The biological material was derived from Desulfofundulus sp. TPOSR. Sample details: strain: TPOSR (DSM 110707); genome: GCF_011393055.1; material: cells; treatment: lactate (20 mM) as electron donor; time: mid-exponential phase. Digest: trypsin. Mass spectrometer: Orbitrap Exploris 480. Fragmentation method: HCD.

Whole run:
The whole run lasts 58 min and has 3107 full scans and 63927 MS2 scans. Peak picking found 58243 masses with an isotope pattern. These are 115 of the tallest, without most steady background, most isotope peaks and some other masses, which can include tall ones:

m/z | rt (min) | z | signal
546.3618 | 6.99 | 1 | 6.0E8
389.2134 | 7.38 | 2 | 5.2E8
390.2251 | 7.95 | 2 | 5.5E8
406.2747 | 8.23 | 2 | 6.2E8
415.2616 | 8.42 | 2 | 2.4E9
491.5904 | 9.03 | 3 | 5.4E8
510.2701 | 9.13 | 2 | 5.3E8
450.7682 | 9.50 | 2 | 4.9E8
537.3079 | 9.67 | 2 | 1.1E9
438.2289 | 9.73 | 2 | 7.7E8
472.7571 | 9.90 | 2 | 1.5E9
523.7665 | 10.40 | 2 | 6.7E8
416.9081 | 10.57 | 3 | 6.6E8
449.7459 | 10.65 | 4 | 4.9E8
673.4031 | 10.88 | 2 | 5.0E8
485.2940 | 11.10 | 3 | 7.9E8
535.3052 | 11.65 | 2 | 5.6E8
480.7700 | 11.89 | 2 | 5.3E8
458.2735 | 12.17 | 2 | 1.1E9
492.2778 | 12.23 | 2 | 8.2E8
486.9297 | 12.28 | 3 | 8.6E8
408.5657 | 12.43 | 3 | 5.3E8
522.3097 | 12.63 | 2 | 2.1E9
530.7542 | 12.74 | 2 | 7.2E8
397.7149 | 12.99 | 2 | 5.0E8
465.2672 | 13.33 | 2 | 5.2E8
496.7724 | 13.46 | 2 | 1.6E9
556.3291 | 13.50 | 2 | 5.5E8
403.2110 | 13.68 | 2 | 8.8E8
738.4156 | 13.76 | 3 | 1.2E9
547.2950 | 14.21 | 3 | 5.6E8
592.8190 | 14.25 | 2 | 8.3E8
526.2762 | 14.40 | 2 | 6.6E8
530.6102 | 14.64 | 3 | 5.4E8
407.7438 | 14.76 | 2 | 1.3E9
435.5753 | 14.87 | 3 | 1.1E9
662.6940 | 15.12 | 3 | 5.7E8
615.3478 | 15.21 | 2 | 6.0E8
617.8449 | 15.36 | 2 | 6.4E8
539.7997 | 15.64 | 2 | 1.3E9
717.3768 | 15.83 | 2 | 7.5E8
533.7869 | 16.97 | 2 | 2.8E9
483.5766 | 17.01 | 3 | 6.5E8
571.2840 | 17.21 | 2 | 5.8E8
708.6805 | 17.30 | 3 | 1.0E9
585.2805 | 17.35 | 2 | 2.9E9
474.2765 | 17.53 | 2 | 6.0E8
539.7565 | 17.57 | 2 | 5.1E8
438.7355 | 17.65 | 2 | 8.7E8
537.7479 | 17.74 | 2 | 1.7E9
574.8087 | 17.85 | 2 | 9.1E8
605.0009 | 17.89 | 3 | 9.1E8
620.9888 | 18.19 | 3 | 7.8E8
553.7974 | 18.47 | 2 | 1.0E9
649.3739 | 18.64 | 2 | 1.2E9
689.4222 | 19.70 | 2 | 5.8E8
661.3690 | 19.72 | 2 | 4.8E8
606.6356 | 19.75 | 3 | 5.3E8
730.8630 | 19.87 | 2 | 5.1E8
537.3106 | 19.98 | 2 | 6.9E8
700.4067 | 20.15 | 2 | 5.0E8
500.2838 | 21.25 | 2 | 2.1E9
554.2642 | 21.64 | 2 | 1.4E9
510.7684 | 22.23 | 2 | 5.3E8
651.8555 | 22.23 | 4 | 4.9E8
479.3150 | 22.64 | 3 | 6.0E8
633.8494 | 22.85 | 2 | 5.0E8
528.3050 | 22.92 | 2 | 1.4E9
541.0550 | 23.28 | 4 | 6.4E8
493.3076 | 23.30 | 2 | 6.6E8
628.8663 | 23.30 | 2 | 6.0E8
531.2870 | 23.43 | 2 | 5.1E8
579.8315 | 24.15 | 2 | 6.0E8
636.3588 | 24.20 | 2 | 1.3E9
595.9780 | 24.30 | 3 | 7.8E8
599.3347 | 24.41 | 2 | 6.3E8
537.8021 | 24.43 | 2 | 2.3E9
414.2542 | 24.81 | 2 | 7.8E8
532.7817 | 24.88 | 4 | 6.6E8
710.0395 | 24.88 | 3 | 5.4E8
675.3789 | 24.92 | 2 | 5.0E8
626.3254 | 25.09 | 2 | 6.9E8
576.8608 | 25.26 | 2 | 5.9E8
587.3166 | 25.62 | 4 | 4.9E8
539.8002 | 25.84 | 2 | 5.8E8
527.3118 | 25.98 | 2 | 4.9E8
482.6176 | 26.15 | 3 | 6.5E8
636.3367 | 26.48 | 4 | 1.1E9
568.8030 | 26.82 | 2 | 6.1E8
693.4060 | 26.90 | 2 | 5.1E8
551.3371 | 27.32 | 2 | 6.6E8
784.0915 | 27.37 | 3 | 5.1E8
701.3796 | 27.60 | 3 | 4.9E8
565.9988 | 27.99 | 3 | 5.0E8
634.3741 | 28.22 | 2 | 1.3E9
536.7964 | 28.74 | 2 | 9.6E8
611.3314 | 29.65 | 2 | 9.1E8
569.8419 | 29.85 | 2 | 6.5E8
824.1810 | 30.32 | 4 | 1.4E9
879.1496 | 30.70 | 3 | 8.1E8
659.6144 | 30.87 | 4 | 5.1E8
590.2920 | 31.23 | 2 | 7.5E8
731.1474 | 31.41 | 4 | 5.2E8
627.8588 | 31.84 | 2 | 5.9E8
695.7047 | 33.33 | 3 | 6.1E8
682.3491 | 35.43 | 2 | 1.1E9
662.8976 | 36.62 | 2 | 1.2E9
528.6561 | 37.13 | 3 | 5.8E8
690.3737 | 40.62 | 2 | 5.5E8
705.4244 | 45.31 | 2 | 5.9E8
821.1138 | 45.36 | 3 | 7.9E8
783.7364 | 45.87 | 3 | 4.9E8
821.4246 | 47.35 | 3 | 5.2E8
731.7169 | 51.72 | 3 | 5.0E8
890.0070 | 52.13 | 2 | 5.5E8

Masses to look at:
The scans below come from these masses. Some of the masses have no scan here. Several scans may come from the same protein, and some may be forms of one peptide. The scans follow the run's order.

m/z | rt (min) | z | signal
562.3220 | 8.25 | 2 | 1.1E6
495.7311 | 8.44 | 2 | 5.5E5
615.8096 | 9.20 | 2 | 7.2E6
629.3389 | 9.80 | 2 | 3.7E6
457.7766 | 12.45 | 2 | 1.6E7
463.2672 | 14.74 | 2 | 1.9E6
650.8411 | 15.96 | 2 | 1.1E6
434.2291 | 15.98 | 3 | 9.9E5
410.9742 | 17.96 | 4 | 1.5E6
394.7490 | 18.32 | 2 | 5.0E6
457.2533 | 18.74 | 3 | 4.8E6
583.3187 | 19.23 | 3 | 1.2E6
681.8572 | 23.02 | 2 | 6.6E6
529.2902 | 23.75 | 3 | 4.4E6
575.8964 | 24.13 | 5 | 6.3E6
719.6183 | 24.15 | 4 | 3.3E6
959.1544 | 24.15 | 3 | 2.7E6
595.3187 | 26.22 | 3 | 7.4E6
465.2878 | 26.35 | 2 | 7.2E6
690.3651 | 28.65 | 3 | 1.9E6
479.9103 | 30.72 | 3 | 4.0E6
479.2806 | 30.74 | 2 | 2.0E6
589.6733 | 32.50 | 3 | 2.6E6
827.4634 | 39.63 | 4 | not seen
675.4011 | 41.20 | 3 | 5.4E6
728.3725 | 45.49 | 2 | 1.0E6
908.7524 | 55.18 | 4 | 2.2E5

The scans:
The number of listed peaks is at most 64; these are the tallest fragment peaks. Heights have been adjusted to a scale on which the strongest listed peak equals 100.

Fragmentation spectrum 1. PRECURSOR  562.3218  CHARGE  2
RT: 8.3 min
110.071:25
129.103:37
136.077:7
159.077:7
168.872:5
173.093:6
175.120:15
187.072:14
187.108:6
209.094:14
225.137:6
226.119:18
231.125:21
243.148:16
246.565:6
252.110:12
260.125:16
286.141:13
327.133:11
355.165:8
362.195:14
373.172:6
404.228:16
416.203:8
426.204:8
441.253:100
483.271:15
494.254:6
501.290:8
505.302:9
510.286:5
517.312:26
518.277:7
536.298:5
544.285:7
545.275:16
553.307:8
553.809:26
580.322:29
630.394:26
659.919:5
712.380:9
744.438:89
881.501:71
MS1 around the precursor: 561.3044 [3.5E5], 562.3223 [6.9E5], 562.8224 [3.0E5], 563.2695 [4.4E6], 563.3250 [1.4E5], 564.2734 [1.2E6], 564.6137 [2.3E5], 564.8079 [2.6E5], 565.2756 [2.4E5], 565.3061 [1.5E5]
Best match: NKHNIIASAR - almost certain
Source protein: DNA primase (dnaG, A0A1M6A5H1, Desulfofundulus thermosubterraneus)
Annotated peaks: 441.25 -> y8^2+, 744.44 -> y7, 881.50 -> y8, 553.81 -> parent-NH3^2+, 630.39 -> y6, 517.31 -> y5, 110.07 -> immonium H, 226.12 -> b2-NH3, 404.23 -> y4, 243.15 -> b2, 175.12 -> y1, 362.20 -> b3-H2O, 252.11 -> internal HN, 505.30 -> y9^2+, 159.08 -> internal AS, 494.25 -> b4, 225.14 -> b2-H2O

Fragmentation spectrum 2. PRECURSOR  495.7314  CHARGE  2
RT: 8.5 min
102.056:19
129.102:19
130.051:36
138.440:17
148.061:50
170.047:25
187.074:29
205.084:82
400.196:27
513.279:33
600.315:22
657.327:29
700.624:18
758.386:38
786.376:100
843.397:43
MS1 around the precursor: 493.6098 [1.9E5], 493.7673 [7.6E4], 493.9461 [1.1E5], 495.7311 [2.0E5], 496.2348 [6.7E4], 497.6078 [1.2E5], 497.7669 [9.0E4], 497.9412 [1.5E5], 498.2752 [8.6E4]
Best match: NRETGVEGE - almost certain
Source protein: O-antigen ligase-related domain-containing protein (GFC01_03800, A0A6N7IN59, Desulfofundulus thermobenzoicus)
Annotated peaks: 786.38 -> b7, 205.08 -> y2, 148.06 -> y1, 843.40 -> b8, 758.39 -> a7, 130.05 -> y1-H2O, 657.33 -> b6, 187.07 -> y2-H2O, 400.20 -> b3, 102.06 -> immonium E

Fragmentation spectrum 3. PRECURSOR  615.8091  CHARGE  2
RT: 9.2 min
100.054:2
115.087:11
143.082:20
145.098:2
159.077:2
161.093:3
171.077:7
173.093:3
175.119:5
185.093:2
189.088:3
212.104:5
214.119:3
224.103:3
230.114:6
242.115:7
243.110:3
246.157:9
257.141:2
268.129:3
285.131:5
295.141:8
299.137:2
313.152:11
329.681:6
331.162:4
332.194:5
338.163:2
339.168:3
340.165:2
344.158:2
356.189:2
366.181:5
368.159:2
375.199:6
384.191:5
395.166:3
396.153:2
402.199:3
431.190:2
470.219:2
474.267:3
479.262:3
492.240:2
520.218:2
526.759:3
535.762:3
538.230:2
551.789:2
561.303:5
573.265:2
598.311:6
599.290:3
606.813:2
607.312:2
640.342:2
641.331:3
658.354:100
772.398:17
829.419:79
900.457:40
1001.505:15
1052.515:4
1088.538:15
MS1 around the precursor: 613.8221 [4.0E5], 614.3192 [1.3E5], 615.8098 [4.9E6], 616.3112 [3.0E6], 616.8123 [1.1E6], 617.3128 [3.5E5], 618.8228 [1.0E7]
Best match: AASTAGNPS(fo)VEAK - less likely
Source protein: DUF499 domain-containing protein (GFC01_12375, A0A6N7ISI3, Desulfofundulus thermobenzoicus), if the peptide is right
Annotated peaks: 658.35 -> y6, 829.42 -> y8, 900.46 -> y9, 143.08 -> b2, 772.40 -> y7, 1001.51 -> y10, 1088.54 -> y11, 313.15 -> b4-H2O, 115.09 -> a2, 171.08 -> internal ST-H2O, 329.68 -> y6^2+, 230.11 -> b3, 561.30 -> y5, 384.19 -> b5-H2O, 212.10 -> b3-H2O, 331.16 -> b4, 173.09 -> internal TA, 161.09 -> internal ST-CO, 189.09 -> internal ST, 402.20 -> b5, 535.76 -> y11-H2O^2+, 641.33 -> y6-NH3, 492.24 -> y10-H2O^2+, 145.10 -> internal TA-CO, 607.31 -> parent-H2O^2+ M+1, 640.34 -> y6-H2O, 340.17 -> internal AGNP, 606.81 -> parent-H2O^2+, 159.08 -> internal AS, 573.27 -> b7

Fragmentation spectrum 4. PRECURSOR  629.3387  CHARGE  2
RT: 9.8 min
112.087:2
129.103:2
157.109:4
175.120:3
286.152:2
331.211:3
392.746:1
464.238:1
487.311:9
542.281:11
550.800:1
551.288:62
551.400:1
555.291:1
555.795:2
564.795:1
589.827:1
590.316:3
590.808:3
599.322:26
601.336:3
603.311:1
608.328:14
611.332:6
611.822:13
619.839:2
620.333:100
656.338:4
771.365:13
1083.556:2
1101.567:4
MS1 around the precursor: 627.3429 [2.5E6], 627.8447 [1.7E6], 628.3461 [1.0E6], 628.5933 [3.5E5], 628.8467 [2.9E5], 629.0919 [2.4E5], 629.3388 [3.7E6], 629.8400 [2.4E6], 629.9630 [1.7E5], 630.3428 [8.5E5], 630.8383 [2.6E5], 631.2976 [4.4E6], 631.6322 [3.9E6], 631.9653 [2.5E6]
Best match: REQLEDRVGR - almost certain
Source protein: Protein-arginine kinase (mcsB, A0A1M6JZ25, Desulfofundulus thermosubterraneus)
Annotated peaks: 620.33 -> parent-H2O^2+, 551.29 -> y9^2+, 771.37 -> b6, 542.28 -> b9^2+, 487.31 -> y4, 656.34 -> b5, 157.11 -> y1-H2O, 1101.57 -> y9, 331.21 -> y3, 175.12 -> y1, 1083.56 -> b9, 286.15 -> b2, 112.09 -> immonium R-NH3, 464.24 -> b7^2+

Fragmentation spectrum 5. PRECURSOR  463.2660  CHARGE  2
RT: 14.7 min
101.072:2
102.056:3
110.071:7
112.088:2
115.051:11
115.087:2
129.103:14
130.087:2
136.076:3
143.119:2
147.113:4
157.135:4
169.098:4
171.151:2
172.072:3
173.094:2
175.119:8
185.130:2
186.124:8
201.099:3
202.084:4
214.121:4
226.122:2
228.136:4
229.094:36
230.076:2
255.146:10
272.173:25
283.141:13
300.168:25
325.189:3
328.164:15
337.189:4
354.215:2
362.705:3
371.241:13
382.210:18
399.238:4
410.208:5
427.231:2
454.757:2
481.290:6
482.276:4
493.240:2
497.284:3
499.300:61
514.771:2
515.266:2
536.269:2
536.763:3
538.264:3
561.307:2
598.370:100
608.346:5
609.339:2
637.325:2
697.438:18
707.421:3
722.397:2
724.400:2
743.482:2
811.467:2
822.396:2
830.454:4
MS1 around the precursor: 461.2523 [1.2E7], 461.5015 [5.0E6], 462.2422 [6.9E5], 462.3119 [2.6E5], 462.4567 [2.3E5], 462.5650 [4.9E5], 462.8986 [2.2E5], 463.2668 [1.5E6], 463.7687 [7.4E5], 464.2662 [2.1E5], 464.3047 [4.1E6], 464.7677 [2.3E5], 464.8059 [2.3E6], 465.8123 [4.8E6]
Best match: GGNVVQVPR - almost certain
Source protein: DUF499 domain-containing protein (GFC01_12375, A0A6N7ISI3, Desulfofundulus thermobenzoicus)
Annotated peaks: 598.37 -> y5, 499.30 -> y4, 229.09 -> b3, 272.17 -> y2, 300.17 -> a4, 697.44 -> y6, 328.16 -> b4, 371.24 -> y3, 115.05 -> b2, 255.15 -> y2-NH3, 186.12 -> internal NV-CO, 175.12 -> y1, 481.29 -> y4-H2O, 410.21 -> b5-NH3, 228.14 -> internal VQ, 482.28 -> y4-NH3, 214.12 -> internal NV, 399.24 -> a5, 172.07 -> internal GN, 201.10 -> a3, 538.26 -> b6-NH3, 325.19 -> internal QVP, 454.76 -> parent-NH3^2+, 427.23 -> b5, 101.07 -> immonium Q, 354.22 -> y3-NH3, 112.09 -> immonium R-NH3

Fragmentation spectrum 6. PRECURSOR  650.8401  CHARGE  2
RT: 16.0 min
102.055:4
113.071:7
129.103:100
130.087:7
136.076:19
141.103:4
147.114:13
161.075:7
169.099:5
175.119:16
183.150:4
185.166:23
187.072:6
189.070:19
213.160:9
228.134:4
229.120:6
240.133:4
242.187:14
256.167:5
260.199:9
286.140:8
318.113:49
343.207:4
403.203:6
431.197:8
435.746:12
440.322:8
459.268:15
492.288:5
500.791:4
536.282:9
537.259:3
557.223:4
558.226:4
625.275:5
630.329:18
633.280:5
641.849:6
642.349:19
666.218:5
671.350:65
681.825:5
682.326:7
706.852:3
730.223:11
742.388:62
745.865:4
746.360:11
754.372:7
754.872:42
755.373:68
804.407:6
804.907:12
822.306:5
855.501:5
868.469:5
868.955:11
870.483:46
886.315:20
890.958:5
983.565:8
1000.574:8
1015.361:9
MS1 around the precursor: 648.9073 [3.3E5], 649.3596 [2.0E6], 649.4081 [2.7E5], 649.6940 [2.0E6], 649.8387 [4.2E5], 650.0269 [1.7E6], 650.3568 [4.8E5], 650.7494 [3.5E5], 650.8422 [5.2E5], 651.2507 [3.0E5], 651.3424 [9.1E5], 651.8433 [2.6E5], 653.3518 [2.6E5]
Best match: GMEIKAPDGQVR - almost certain
Source protein: DUF499 domain-containing protein (GFC01_12375, A0A6N7ISI3, Desulfofundulus thermobenzoicus)
Annotated peaks: 671.35 -> y6, 742.39 -> y7, 318.11 -> b3, 870.48 -> y8, 189.07 -> b2, 630.33 -> b6, 175.12 -> y1, 459.27 -> y4, 435.75 -> y8^2+, 983.57 -> y9, 431.20 -> b4, 161.08 -> a2, 403.20 -> a4, 492.29 -> y9^2+, 102.06 -> immonium E

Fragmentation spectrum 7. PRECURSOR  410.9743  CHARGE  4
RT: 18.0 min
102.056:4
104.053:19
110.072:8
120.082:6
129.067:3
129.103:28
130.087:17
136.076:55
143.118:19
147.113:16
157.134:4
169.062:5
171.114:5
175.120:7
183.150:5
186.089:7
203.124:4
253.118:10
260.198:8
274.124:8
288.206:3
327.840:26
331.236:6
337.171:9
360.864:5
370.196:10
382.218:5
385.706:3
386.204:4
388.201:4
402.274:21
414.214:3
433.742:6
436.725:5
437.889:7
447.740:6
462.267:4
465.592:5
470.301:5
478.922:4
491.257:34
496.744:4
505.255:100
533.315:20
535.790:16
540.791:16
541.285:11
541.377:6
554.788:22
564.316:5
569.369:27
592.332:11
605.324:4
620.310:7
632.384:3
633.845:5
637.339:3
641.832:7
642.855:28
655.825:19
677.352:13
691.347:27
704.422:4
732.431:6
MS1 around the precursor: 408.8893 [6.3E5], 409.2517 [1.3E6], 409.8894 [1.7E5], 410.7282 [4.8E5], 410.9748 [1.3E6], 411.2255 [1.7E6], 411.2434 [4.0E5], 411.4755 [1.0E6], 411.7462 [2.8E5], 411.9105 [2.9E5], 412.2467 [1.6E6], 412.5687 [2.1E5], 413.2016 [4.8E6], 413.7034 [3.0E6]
Best match: DREAFRPHVMAALK - almost certain
Source protein: DUF499 domain-containing protein (GFC01_12375, A0A6N7ISI3, Desulfofundulus thermobenzoicus)
Annotated peaks: 505.26 -> b8^2+, 129.10 -> y1-H2O, 691.35 -> b12^2+, 554.79 -> b9^2+, 402.27 -> y4, 533.32 -> y5, 104.05 -> immonium M, 655.83 -> b11^2+, 130.09 -> y1-NH3, 147.11 -> y1, 370.20 -> b9^3+, 337.17 -> b8^3+, 260.20 -> y2, 110.07 -> immonium H, 274.12 -> internal MAA, 620.31 -> b10^2+, 120.08 -> immonium F, 331.24 -> y3, 436.73 -> b7^2+, 382.22 -> y13^4+, 496.74 -> b8-NH3^2+, 102.06 -> immonium E, 388.20 -> b6^2+, 632.38 -> y6

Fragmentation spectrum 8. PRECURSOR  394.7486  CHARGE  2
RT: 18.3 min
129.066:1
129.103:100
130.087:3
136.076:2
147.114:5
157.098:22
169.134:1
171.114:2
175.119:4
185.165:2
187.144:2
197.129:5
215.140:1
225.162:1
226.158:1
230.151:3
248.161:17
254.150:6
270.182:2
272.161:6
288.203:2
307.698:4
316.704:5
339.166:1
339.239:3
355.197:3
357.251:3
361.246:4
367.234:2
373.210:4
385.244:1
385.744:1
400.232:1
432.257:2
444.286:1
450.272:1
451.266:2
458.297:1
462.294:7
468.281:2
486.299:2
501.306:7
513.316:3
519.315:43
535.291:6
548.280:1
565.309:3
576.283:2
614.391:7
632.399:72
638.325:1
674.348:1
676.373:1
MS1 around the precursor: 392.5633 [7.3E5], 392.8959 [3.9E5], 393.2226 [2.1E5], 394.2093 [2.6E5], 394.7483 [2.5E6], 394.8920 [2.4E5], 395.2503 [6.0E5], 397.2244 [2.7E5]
Best match: GVLGTITK - almost certain
Source protein: Protein-arginine kinase (mcsB, A0A1M6JZ25, Desulfofundulus thermosubterraneus)
Annotated peaks: 129.10 -> a2, 632.40 -> y6, 519.32 -> y5, 157.10 -> b2, 248.16 -> y2, 614.39 -> y6-H2O, 462.29 -> y4, 501.31 -> y5-H2O, 254.15 -> internal LGT-H2O, 272.16 -> internal LGT, 197.13 -> internal TI-H2O, 147.11 -> y1, 316.70 -> y6^2+, 361.25 -> y3, 307.70 -> y6-H2O^2+, 373.21 -> internal GTIT, 230.15 -> y2-H2O, 130.09 -> y1-NH3, 171.11 -> internal LG, 270.18 -> b3, 187.14 -> internal TI-CO, 215.14 -> internal TI, 444.29 -> y4-H2O, 385.74 -> parent-H2O^2+, 385.24 -> internal LGTI

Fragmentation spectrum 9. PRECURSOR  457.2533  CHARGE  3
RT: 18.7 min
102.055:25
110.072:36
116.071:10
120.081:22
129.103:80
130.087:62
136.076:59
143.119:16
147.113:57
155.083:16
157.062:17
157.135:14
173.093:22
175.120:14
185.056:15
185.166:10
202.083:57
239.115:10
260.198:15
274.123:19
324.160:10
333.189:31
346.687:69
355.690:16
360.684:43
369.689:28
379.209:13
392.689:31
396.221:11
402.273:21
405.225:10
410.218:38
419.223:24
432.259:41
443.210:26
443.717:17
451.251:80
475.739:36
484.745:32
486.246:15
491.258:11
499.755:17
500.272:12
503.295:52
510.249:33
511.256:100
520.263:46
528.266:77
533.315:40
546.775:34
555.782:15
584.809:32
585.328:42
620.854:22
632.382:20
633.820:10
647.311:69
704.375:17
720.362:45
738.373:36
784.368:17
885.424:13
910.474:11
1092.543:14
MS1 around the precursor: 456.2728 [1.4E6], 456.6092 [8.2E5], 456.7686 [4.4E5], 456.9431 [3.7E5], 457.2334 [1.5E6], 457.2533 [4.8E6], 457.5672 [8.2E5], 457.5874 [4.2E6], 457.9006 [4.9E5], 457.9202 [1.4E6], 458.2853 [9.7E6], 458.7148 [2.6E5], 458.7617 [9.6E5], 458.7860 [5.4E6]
Relative to scan 7, this peptide measures about 271.13 Da lighter. The peaks in common include scan 7's y1, y2, y4, y5 and y6. Moved by the same mass, divided by the ion's charge: scan 7's b8^2+ to 369.69 (b6^2+ here), b9^2+ to 419.22 (b7^2+ here), b10^2+ to 484.75 (b8^2+ here), b11^2+ to 520.26 (b9^2+ here), b12^2+ to 555.78 (b10^2+ here).
Best match: EAFRPHVMAALK - almost certain
Source protein: DUF499 domain-containing protein (GFC01_12375, A0A6N7ISI3, Desulfofundulus thermobenzoicus)
Annotated peaks: 511.26 -> b9-H2O^2+, 129.10 -> y1-H2O, 451.25 -> parent-H2O^3+, 130.09 -> y1-NH3, 147.11 -> y1, 503.30 -> y9-NH3^2+, 520.26 -> b9^2+, 720.36 -> b6-H2O, 360.68 -> b6-H2O^2+, 533.32 -> y5, 410.22 -> b7-H2O^2+, 110.07 -> immonium H, 738.37 -> b6, 475.74 -> b8-H2O^2+, 546.78 -> b10-H2O^2+, 484.75 -> b8^2+, 369.69 -> b6^2+, 102.06 -> a1, 419.22 -> b7^2+, 620.85 -> y11^2+, 120.08 -> immonium F, 173.09 -> a2, 402.27 -> y4, 632.38 -> y6, 274.12 -> internal MAA, 555.78 -> b10^2+, 260.20 -> y2, 486.25 -> b4-H2O, 1092.54 -> b10-H2O
Probable co-eluting peptide: SNLGLTHHMFGR (3+), giving 175.12 -> y1, 202.08 -> b2, 379.21 -> y3, 510.25 -> y4, 647.31 -> y5, 784.37 -> y6, 885.42 -> y7

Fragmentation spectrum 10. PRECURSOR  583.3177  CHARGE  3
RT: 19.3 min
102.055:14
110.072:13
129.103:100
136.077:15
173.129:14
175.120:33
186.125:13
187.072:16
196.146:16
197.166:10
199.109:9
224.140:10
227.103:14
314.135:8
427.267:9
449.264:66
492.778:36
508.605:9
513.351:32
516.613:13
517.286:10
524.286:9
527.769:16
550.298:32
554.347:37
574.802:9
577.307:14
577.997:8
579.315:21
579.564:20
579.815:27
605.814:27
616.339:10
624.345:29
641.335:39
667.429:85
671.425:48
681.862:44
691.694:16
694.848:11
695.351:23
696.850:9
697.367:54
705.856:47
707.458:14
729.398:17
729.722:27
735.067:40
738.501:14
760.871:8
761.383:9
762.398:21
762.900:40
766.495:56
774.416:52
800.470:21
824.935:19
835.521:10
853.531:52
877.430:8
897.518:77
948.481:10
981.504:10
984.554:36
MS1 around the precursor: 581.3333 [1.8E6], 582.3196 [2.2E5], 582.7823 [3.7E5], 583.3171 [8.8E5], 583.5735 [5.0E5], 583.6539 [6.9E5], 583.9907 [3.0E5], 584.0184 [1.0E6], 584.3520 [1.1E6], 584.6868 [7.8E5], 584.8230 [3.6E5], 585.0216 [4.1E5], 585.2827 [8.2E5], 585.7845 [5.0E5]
Best match: VTGKDLSPVERDIYR - almost certain
Source protein: Protein-arginine kinase (mcsB, A0A1M6JZ25, Desulfofundulus thermosubterraneus)
Annotated peaks: 897.52 -> b9, 449.26 -> b9^2+, 697.37 -> b13-NH3^2+, 774.42 -> y13^2+, 681.86 -> y11^2+, 175.12 -> y1, 550.30 -> y14^3+, 624.35 -> y10^2+, 824.94 -> y14^2+, 136.08 -> immonium Y, 577.31 -> parent-H2O^3+, 173.13 -> a2, 102.06 -> immonium E, 516.61 -> y13^3+, 524.29 -> y8^2+

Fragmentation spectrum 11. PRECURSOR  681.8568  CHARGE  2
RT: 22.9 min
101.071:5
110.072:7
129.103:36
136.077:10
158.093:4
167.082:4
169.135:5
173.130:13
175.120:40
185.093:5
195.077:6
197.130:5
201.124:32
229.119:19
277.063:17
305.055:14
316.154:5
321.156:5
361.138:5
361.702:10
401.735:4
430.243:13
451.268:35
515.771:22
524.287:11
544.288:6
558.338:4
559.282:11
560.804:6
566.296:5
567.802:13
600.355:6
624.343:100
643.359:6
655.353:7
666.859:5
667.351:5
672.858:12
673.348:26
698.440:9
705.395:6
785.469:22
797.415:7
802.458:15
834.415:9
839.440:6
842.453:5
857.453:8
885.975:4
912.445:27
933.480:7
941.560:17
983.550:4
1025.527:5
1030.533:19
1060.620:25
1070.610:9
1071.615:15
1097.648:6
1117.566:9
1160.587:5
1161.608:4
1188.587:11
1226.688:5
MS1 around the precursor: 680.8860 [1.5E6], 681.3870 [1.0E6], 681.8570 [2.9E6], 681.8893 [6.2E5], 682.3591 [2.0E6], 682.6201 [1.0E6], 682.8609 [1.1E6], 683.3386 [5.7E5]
Relative to scan 10, this peptide measures about 385.23 Da lighter. The peaks in common include scan 10's y1, y8^2+ and y10^2+.
Best match: DLSPVERDIYR - almost certain
Source protein: Protein-arginine kinase (mcsB, A0A1M6JZ25, Desulfofundulus thermosubterraneus)
Annotated peaks: 624.34 -> y10^2+, 175.12 -> y1, 451.27 -> y3, 201.12 -> a2, 912.45 -> b8, 673.35 -> parent-NH3^2+, 515.77 -> y8-NH3^2+, 1030.53 -> y8-NH3, 229.12 -> b2, 567.80 -> y9^2+, 672.86 -> parent-H2O^2+, 524.29 -> y8^2+, 1188.59 -> b10, 136.08 -> immonium Y, 361.70 -> y5^2+, 1117.57 -> y9-NH3, 834.42 -> y6-NH3, 933.48 -> y7-NH3, 797.42 -> b7, 169.14 -> internal PV-CO, 185.09 -> internal SP, 197.13 -> internal PV, 566.30 -> y4, 316.15 -> b3, 321.16 -> y2-NH3, 1025.53 -> b9, 158.09 -> y1-NH3, 167.08 -> internal SP-H2O
Probable co-eluting peptide: LDRNGVTTVSSGEIAEGVGVSPAQVRK (4+), giving 655.35 -> b6, 785.47 -> y7, 857.45 -> b8, 941.56 -> y9, 1097.65 -> y11, 1226.69 -> y12

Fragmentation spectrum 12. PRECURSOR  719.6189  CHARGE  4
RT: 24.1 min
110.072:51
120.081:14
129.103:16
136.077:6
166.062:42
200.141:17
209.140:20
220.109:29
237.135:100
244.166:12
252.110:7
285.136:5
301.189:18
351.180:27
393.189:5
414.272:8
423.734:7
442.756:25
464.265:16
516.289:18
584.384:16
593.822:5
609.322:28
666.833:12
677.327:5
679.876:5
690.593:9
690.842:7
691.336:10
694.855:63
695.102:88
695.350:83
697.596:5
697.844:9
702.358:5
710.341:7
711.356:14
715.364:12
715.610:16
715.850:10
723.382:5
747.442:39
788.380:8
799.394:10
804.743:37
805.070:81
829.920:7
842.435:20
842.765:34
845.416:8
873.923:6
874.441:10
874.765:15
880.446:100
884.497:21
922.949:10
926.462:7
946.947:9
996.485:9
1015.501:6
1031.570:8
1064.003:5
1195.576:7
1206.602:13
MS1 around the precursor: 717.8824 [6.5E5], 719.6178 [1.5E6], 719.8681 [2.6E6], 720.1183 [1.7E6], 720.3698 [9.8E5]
Best match: VHNLPERPKDIEDDGEFHYAVLGPK - almost certain
Source protein: DUF499 domain-containing protein (GFC01_12375, A0A6N7ISI3, Desulfofundulus thermobenzoicus)
Annotated peaks: 237.14 -> b2, 880.45 -> y23^3+, 695.10 -> y24^4+ M+1, 695.35 -> y24^4+ M+2, 805.07 -> y21^3+ M+1, 694.86 -> y24^4+, 110.07 -> immonium H, 747.44 -> y7, 804.74 -> y21^3+, 842.77 -> y22^3+ M+1, 609.32 -> y11^2+, 351.18 -> b3, 442.76 -> y8^2+, 884.50 -> y8, 209.14 -> a2, 842.44 -> y22^3+, 516.29 -> y9^2+, 301.19 -> y3, 715.61 -> parent-NH3^4+ M+1, 129.10 -> y1-H2O, 464.27 -> b4, 584.38 -> y6, 120.08 -> immonium F, 1206.60 -> y21^2+, 666.83 -> y12^2+, 715.36 -> parent-NH3^4+, 244.17 -> y2, 922.95 -> b16^2+, 996.49 -> b17^2+, 1031.57 -> y9, 845.42 -> y15^2+, 414.27 -> y4, 788.38 -> b20^3+, 829.92 -> b14^2+, 252.11 -> internal HN, 423.73 -> b7^2+, 710.34 -> b18^3+, 136.08 -> immonium Y, 1015.50 -> y18^2+, 593.82 -> b10^2+, 723.38 -> internal PERPKD, 677.33 -> y18^3+, 285.14 -> internal FH

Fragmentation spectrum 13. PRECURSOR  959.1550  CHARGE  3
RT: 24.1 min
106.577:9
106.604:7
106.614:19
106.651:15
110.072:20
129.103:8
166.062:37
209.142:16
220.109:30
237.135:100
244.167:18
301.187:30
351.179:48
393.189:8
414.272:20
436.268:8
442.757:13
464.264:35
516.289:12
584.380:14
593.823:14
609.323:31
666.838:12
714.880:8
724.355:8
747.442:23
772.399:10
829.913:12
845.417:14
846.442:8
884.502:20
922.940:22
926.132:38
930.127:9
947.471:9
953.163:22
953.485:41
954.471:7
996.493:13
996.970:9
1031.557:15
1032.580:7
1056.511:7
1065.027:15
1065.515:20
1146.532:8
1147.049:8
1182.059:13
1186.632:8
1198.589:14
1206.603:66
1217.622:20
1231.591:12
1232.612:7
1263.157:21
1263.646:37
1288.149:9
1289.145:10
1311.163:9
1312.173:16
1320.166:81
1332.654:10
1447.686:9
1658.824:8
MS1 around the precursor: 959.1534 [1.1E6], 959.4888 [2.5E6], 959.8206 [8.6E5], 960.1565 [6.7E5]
Same neutral mass as scan 12, at another charge and at about the same time. Recurring here: scan 12's y8, y8^2+, y9, y9^2+, y11^2+, y12^2+, y15^2+ and y21^2+.
Best match: VHNLPERPKDIEDDGEFHYAVLGPK - almost certain
Source protein: DUF499 domain-containing protein (GFC01_12375, A0A6N7ISI3, Desulfofundulus thermobenzoicus)
Annotated peaks: 237.14 -> b2, 1320.17 -> y23^2+, 1206.60 -> y21^2+, 351.18 -> b3, 953.49 -> parent-NH3^3+, 926.13 -> y24^3+, 464.26 -> b4, 609.32 -> y11^2+, 301.19 -> y3, 747.44 -> y7, 953.16 -> parent-H2O^3+, 922.94 -> b16^2+, 1263.16 -> y22^2+, 414.27 -> y4, 1217.62 -> y11, 884.50 -> y8, 110.07 -> immonium H, 244.17 -> y2, 209.14 -> a2, 1031.56 -> y9, 1065.03 -> b18^2+, 584.38 -> y6, 593.82 -> b10^2+, 845.42 -> y15^2+, 996.49 -> b17^2+, 442.76 -> y8^2+, 1182.06 -> b20^2+, 666.84 -> y12^2+, 829.91 -> b14^2+, 1231.59 -> b21^2+, 516.29 -> y9^2+, 772.40 -> b13^2+, 1332.65 -> y12, 1288.15 -> b22^2+, 1447.69 -> y13, 1311.16 -> y23-H2O^2+, 1186.63 -> b10, 1658.82 -> b14, 436.27 -> a4, 724.36 -> y13^2+, 714.88 -> b12^2+, 1146.53 -> b19^2+, 129.10 -> y1-H2O, 1056.51 -> b18-NH3^2+

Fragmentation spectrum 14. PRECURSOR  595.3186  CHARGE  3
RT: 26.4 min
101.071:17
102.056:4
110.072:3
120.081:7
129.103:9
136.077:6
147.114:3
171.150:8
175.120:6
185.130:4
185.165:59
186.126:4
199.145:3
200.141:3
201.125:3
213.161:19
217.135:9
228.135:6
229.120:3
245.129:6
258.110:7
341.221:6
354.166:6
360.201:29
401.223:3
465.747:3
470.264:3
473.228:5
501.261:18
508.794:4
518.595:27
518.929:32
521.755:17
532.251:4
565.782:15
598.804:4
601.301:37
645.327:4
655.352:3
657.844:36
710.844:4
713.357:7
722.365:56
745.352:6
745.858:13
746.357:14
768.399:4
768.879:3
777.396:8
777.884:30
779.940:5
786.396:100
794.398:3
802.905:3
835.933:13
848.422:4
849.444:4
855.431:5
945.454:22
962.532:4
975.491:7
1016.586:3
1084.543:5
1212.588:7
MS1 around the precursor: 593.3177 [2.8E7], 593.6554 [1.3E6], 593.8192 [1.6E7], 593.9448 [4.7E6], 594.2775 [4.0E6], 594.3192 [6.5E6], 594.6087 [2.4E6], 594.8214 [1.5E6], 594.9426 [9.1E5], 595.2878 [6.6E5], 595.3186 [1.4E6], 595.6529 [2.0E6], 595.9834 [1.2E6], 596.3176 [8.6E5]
Best match: LVQELAEAERIGDQGR - almost certain
Source protein: DNA primase (dnaG, A0A1M6A5H1, Desulfofundulus thermosubterraneus)
Annotated peaks: 786.40 -> y14^2+, 185.17 -> a2, 722.37 -> y13^2+, 601.30 -> y11^2+, 657.84 -> y12^2+, 777.88 -> y14-NH3^2+, 360.20 -> y3, 213.16 -> b2, 501.26 -> y9^2+, 101.07 -> immonium Q, 565.78 -> y10^2+, 835.93 -> y15^2+, 777.40 -> y14-H2O^2+, 713.36 -> y13-H2O^2+, 258.11 -> internal QE, 341.22 -> b3, 175.12 -> y1, 228.14 -> internal VQ, 102.06 -> immonium E, 768.40 -> b14-NH3^2+, 645.33 -> y6, 532.25 -> y5, 185.13 -> internal LA, 200.14 -> internal VQ-CO, 470.26 -> b4, 465.75 -> y8^2+, 401.22 -> y7^2+

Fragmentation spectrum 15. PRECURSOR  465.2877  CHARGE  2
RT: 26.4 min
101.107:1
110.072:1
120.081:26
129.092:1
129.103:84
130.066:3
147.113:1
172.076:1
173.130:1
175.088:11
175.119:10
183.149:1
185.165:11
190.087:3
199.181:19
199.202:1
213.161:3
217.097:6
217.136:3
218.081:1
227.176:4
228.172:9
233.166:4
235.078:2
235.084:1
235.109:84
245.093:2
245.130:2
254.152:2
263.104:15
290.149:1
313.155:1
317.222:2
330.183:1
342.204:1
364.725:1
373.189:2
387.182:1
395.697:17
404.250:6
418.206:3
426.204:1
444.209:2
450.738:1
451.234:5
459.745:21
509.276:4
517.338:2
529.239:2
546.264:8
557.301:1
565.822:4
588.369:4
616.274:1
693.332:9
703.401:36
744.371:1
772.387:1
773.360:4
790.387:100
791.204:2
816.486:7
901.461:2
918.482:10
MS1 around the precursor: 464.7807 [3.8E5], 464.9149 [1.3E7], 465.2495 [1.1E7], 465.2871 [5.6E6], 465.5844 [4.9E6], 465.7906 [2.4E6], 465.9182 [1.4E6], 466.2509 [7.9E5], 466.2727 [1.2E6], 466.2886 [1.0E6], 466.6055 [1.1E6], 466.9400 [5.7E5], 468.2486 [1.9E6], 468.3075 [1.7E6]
Best match: LIDAISGLK - highly likely
Source protein: DUF499 domain-containing protein (GFC01_12375, A0A6N7ISI3, Desulfofundulus thermobenzoicus)
Annotated peaks: 129.10 -> y1-H2O, 703.40 -> y7, 199.18 -> a2, 816.49 -> y8, 404.25 -> y4, 588.37 -> y6, 227.18 -> b2, 517.34 -> y5, 317.22 -> y3, 101.11 -> immonium K, 147.11 -> y1, 342.20 -> b3
Probable co-eluting peptide: DFIVKPFQQDR (3+), giving 175.12 -> y1, 263.10 -> b2, 290.15 -> y2, 418.21 -> y3, 546.26 -> y4, 693.33 -> y5, 790.39 -> y6, 918.48 -> y7

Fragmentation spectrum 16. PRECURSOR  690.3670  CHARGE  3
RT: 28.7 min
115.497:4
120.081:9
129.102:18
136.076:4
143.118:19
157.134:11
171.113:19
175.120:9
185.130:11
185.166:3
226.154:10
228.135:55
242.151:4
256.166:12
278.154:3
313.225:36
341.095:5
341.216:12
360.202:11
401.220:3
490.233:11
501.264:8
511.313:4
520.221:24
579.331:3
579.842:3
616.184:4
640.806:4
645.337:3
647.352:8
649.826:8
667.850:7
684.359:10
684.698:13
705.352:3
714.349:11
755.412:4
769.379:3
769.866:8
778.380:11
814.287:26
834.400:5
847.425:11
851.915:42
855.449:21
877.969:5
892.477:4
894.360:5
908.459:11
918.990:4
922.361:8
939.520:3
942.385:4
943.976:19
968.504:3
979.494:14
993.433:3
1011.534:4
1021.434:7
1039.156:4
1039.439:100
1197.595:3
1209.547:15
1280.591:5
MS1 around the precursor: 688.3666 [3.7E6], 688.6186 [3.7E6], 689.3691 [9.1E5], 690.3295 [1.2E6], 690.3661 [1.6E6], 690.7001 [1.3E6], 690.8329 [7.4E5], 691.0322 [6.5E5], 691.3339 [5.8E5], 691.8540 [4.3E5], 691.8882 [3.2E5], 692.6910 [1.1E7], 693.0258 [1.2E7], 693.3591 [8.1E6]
Compared with scan 14, the neutral mass is about 285.15 Da heavier. Recurring here: scan 14's y1, y3, y6, y7^2+ and y9^2+. Shifted by that mass: scan 14's b4 to 755.41 (b6 here).
Best match: ERLVQELAEAERIGDQGR - highly likely
Source protein: DNA primase (dnaG, A0A1M6A5H1, Desulfofundulus thermosubterraneus)
Annotated peaks: 855.45 -> b15^2+, 684.70 -> parent-NH3^3+, 360.20 -> y3, 684.36 -> parent-H2O^3+, 175.12 -> y1, 647.35 -> y17^3+, 501.26 -> y9^2+, 892.48 -> y16^2+, 755.41 -> b6, 645.34 -> y6, 401.22 -> y7^2+, 939.52 -> b8

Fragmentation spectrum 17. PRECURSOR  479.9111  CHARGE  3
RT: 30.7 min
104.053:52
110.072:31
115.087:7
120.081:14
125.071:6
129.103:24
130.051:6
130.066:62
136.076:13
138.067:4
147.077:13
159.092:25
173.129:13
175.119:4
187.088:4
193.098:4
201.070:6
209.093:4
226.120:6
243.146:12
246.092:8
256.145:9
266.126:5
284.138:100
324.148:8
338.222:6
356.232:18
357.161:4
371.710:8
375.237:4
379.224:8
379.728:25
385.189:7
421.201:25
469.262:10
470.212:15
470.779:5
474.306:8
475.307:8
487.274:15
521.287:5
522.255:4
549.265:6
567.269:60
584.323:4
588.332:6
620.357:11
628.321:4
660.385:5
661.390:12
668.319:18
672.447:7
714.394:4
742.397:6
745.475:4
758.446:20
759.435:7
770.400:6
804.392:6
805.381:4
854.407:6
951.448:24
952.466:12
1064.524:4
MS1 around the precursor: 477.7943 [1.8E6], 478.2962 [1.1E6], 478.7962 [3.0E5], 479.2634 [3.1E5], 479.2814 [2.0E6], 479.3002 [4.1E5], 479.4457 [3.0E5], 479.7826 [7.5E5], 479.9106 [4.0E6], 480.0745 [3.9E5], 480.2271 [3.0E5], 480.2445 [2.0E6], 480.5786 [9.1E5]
Best match: MNKLPWTPWHQ - almost certain
Source protein: DUF499 domain-containing protein (GFC01_12375, A0A6N7ISI3, Desulfofundulus thermobenzoicus)
Annotated peaks: 284.14 -> y2, 567.27 -> y4, 104.05 -> immonium M, 110.07 -> immonium H, 421.20 -> internal PWH, 159.09 -> immonium W, 951.45 -> y7, 668.32 -> y5, 356.23 -> internal NKL, 487.27 -> b4, 470.21 -> y3, 147.08 -> y1, 243.15 -> internal NK, 469.26 -> b4-H2O, 246.09 -> b2, 324.15 -> internal WH, 385.19 -> internal PWT, 130.05 -> y1-NH3, 770.40 -> b6, 854.41 -> y6, 266.13 -> y2-H2O, 357.16 -> b3-NH3, 1064.52 -> y8, 805.38 -> internal PWTPWH, 584.32 -> b5

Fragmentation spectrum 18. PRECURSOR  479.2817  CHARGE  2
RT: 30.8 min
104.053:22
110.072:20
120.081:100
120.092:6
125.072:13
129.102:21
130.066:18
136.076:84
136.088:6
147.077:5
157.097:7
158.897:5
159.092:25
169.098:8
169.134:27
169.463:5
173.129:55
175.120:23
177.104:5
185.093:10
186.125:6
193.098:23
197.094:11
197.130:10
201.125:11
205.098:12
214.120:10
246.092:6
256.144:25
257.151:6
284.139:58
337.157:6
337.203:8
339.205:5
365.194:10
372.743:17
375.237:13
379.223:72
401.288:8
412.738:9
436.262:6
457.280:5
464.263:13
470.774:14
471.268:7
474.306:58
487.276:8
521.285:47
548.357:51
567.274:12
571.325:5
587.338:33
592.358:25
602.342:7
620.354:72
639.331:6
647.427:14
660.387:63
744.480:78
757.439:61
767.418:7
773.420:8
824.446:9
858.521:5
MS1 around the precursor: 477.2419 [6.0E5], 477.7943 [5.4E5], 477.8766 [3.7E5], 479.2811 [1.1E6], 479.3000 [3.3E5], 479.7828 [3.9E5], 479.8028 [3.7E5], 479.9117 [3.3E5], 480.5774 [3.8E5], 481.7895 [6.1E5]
Best match: SLPWVTVR - highly likely
Source protein: DUF499 domain-containing protein (GFC01_12375, A0A6N7ISI3, Desulfofundulus thermobenzoicus)
Annotated peaks: 379.22 -> y6^2+, 660.39 -> y5, 757.44 -> y6, 474.31 -> y4, 173.13 -> a2, 159.09 -> immonium W, 175.12 -> y1, 375.24 -> y3, 201.13 -> b2, 457.28 -> y4-NH3
Probable co-eluting peptide: VNPVFILR (2+), giving 214.12 -> b2, 401.29 -> y3, 548.36 -> y4, 647.43 -> y5, 744.48 -> y6, 858.52 -> y7

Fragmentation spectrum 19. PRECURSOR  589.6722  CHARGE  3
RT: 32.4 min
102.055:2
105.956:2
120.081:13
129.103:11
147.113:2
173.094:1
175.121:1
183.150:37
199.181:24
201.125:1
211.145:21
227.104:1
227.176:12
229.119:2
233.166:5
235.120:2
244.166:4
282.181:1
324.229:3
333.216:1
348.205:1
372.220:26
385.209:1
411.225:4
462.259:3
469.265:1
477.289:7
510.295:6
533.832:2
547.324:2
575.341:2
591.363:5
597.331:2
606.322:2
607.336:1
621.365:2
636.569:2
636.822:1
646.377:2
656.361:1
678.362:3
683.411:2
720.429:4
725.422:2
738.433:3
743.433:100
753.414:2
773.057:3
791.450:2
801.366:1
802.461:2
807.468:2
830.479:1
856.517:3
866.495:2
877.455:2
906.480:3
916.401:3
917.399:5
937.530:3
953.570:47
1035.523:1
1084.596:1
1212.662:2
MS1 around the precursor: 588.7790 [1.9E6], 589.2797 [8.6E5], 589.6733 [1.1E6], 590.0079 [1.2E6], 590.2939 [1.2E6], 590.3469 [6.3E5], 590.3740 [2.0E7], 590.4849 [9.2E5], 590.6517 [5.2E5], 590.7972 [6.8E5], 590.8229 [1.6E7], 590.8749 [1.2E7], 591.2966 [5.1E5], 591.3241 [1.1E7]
Best match: VKDLVGAFAQFPHLPK - almost certain
Source protein: DUF499 domain-containing protein (GFC01_12375, A0A6N7ISI3, Desulfofundulus thermobenzoicus)
Annotated peaks: 211.15 -> b2-NH3, 120.08 -> immonium F, 129.10 -> y1-H2O, 591.36 -> y5, 244.17 -> y2, 738.43 -> y6, 937.53 -> y8, 147.11 -> y1, 683.41 -> b7, 753.41 -> b14-H2O^2+, 1212.66 -> y11, 866.50 -> y7, 830.48 -> b8, 1084.60 -> y9, 469.27 -> y8^2+, 656.36 -> y12^2+
Probable co-eluting peptide: ILPIPAIEVSK (2+), giving 227.18 -> b2, 324.23 -> b3, 333.22 -> y3, 462.26 -> y4, 575.34 -> y5, 646.38 -> y6, 743.43 -> y7, 856.52 -> y8, 953.57 -> y9

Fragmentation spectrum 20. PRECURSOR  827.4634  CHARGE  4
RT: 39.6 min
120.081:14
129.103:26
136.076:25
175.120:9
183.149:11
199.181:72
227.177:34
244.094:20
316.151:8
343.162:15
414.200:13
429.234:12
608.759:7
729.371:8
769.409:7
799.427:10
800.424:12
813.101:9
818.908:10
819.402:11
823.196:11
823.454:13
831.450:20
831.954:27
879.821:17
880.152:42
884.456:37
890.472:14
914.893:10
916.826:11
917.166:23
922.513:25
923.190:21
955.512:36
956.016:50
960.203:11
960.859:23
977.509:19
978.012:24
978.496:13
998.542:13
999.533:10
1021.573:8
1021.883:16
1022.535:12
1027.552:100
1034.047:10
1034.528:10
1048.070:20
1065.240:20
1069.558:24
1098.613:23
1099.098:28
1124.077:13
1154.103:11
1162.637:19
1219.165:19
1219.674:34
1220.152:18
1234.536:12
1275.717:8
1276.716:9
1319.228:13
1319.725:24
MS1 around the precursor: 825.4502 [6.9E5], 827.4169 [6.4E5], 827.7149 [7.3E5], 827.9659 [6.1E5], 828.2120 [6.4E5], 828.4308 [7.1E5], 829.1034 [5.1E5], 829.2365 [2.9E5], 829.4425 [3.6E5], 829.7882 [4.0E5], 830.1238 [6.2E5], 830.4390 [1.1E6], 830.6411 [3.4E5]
Best match: ILSDLQSLLQTGKPLLERGNEQIGGRIEQT - highly likely
Source protein: DNA primase (dnaG, A0A1M6A5H1, Desulfofundulus thermosubterraneus)
Annotated peaks: 1027.55 -> y28^3+, 199.18 -> a2, 956.02 -> y17^2+ M+1, 880.15 -> y24^3+ M+1, 955.51 -> y17^2+, 1219.67 -> y22^2+ M+1, 227.18 -> b2, 922.51 -> y25^3+, 1319.73 -> y24^2+ M+1, 1065.24 -> y29^3+, 1048.07 -> y19^2+, 1162.64 -> y21^2+, 1219.17 -> y22^2+, 879.82 -> y24^3+, 823.45 -> parent-NH3^4+ M+1, 1319.23 -> y24^2+, 998.54 -> y27^3+, 429.23 -> b4, 960.20 -> y26^3+, 1154.10 -> y21-NH3^2+, 823.20 -> parent-NH3^4+, 813.10 -> y22^3+, 729.37 -> y13^2+, 316.15 -> internal LSD, 1275.72 -> y23^2+
Probable co-eluting peptide: DAGVAIWPQFYDKVPKDFIDR (3+), giving 175.12 -> y1, 244.09 -> b3, 343.16 -> b4, 414.20 -> b5, 890.47 -> y7

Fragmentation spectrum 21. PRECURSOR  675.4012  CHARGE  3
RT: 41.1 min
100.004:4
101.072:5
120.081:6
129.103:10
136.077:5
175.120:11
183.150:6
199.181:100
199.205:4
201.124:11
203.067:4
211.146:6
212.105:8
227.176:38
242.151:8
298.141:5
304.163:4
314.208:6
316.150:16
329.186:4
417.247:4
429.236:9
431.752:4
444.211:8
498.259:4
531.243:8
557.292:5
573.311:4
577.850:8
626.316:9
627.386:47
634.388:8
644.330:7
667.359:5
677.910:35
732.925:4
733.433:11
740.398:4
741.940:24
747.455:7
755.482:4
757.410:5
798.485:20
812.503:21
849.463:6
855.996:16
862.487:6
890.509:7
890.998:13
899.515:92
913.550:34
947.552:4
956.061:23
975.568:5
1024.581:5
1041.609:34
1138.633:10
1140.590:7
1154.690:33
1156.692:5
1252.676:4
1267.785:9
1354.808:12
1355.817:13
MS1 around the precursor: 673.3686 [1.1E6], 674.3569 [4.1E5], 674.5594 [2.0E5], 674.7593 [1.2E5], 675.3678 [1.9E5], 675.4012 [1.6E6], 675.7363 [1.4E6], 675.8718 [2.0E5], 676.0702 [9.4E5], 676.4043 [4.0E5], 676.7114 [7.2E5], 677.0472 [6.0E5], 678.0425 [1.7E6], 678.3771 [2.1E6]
Compared with scan 20, the neutral mass is about 1282.64 Da lighter. The peaks in common include that scan's b2 and b4. Moved by the same mass, divided by the ion's charge: scan 20's y22^2+ to 577.85 (y10^2+ here), y23^2+ to 634.39 (y11^2+ here), y24^2+ to 677.91 (y12^2+ here).
Best match: ILSDLQSLLQTGKPLLER - almost certain
Source protein: DNA primase (dnaG, A0A1M6A5H1, Desulfofundulus thermosubterraneus)
Annotated peaks: 199.18 -> a2, 899.52 -> y16^2+, 627.39 -> y5, 227.18 -> b2, 677.91 -> y12^2+, 913.55 -> y8, 1041.61 -> y9, 1154.69 -> y10, 741.94 -> y13^2+, 956.06 -> y17^2+, 812.50 -> y7, 798.49 -> y14^2+, 316.15 -> internal LSD, 856.00 -> y15^2+, 891.00 -> y16-NH3^2+, 1355.82 -> y12 M+1, 1354.81 -> y12, 201.12 -> internal LS, 175.12 -> y1, 1267.79 -> y11, 429.24 -> b4, 577.85 -> y10^2+, 444.21 -> internal SDLQ, 242.15 -> internal LQ, 634.39 -> y11^2+, 890.51 -> y16-H2O^2+, 211.15 -> internal PL, 183.15 -> internal PL-CO, 314.21 -> b3, 101.07 -> immonium Q, 298.14 -> internal LSD-H2O, 1024.58 -> y9-NH3, 757.41 -> b7, 203.07 -> internal SD, 417.25 -> y3, 304.16 -> y2, 1252.68 -> b12-NH3, 755.48 -> y6, 329.19 -> internal LQS

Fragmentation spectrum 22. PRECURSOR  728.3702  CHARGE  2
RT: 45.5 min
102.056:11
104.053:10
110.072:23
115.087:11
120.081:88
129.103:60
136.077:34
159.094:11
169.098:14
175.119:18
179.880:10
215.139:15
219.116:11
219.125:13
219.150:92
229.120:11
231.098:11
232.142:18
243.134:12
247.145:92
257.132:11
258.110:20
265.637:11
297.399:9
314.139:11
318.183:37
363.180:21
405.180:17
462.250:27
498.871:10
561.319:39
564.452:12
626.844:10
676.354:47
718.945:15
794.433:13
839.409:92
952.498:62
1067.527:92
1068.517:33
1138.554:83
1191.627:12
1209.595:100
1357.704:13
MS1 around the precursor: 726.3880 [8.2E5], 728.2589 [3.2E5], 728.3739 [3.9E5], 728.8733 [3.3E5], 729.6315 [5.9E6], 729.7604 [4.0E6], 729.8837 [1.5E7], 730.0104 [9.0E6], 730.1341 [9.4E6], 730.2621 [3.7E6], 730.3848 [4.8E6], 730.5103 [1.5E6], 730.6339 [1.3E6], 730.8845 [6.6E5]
Best match: VFAADLYDVVMGR - almost certain
Source protein: DUF499 domain-containing protein (GFC01_12375, A0A6N7ISI3, Desulfofundulus thermobenzoicus)
Annotated peaks: 1209.60 -> y11, 247.15 -> b2, 219.15 -> a2, 839.41 -> y7, 1067.53 -> y9, 120.08 -> immonium F, 1138.55 -> y10, 952.50 -> y8, 676.35 -> y6, 561.32 -> y5, 318.18 -> b3, 136.08 -> immonium Y, 462.25 -> y4, 363.18 -> y3, 258.11 -> internal AAD, 232.14 -> y2, 175.12 -> y1, 405.18 -> internal FAAD, 229.12 -> internal DL, 104.05 -> immonium M

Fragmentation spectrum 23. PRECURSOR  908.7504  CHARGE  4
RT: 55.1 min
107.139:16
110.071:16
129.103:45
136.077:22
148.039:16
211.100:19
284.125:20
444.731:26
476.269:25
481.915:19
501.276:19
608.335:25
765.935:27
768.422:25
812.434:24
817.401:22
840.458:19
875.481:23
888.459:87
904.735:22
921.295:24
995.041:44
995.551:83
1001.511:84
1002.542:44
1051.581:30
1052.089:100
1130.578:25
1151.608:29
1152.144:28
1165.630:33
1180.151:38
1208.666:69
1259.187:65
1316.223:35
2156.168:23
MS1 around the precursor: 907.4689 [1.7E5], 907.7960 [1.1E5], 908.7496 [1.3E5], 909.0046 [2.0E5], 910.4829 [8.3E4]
Best match: none found

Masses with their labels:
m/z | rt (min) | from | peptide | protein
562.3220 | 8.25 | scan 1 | NKHNIIASAR | dnaG
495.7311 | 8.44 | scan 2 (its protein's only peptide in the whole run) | NRETGVEGE | O-antigen ligase-related domain-containing protein (A0A6N7IN59) (rests on one peptide)
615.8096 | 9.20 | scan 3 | AASTAGNPS(fo)VEAK (only a guess) | DUF499 domain-containing protein (A0A6N7ISI3), if the peptide is right
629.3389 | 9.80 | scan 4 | REQLEDRVGR | mcsB
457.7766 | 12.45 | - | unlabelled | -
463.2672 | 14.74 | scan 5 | GGNVVQVPR | DUF499 domain-containing protein (A0A6N7ISI3)
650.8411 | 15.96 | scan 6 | GMEIKAPDGQVR | DUF499 domain-containing protein (A0A6N7ISI3)
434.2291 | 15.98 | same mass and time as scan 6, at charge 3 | GMEIKAPDGQVR | DUF499 domain-containing protein (A0A6N7ISI3)
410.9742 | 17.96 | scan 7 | DREAFRPHVMAALK | DUF499 domain-containing protein (A0A6N7ISI3)
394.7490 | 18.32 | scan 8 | GVLGTITK | mcsB
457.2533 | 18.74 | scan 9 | EAFRPHVMAALK | DUF499 domain-containing protein (A0A6N7ISI3)
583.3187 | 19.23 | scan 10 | VTGKDLSPVERDIYR | mcsB
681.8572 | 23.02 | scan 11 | DLSPVERDIYR | mcsB
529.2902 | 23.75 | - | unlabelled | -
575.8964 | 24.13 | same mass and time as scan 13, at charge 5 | VHNLPERPKDIEDDGEFHYAVLGPK | DUF499 domain-containing protein (A0A6N7ISI3)
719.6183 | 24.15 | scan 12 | VHNLPERPKDIEDDGEFHYAVLGPK | DUF499 domain-containing protein (A0A6N7ISI3)
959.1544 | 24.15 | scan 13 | VHNLPERPKDIEDDGEFHYAVLGPK | DUF499 domain-containing protein (A0A6N7ISI3)
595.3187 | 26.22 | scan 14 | LVQELAEAERIGDQGR | dnaG
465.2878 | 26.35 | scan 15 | LIDAISGLK | DUF499 domain-containing protein (A0A6N7ISI3)
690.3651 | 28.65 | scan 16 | ERLVQELAEAERIGDQGR | dnaG
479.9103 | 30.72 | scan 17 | MNKLPWTPWHQ | DUF499 domain-containing protein (A0A6N7ISI3)
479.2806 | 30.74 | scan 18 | SLPWVTVR | DUF499 domain-containing protein (A0A6N7ISI3)
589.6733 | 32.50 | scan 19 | VKDLVGAFAQFPHLPK | DUF499 domain-containing protein (A0A6N7ISI3)
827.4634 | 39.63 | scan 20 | ILSDLQSLLQTGKPLLERGNEQIGGRIEQT | dnaG
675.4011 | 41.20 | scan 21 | ILSDLQSLLQTGKPLLER | dnaG
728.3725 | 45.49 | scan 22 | VFAADLYDVVMGR | DUF499 domain-containing protein (A0A6N7ISI3)
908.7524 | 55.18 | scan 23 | unlabelled | -

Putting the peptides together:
- Scans 1, 14, 16, 20 and 21: 5 peptides of DNA primase (dnaG, A0A1M6A5H1, Desulfofundulus thermosubterraneus). These scans cover residues 442-451, 553-570 and 574-603 of its 603 residues.
- Scans 4, 8, 10 and 11: 4 peptides of Protein-arginine kinase (mcsB, A0A1M6JZ25, Desulfofundulus thermosubterraneus). These scans cover residues 196-203, 265-274 and 329-343 of its 357 residues.
- Scans 5, 6, 7, 9, 12, 13, 15, 17, 18, 19 and 22: 10 peptides of DUF499 domain-containing protein (GFC01_12375, A0A6N7ISI3, Desulfofundulus thermobenzoicus). These scans cover residues 1-11, 28-40, 143-154, 311-324, 558-566, 579-603, 761-776, 869-877 and 974-981 of its 1104 residues. Scan 3 may belong here too.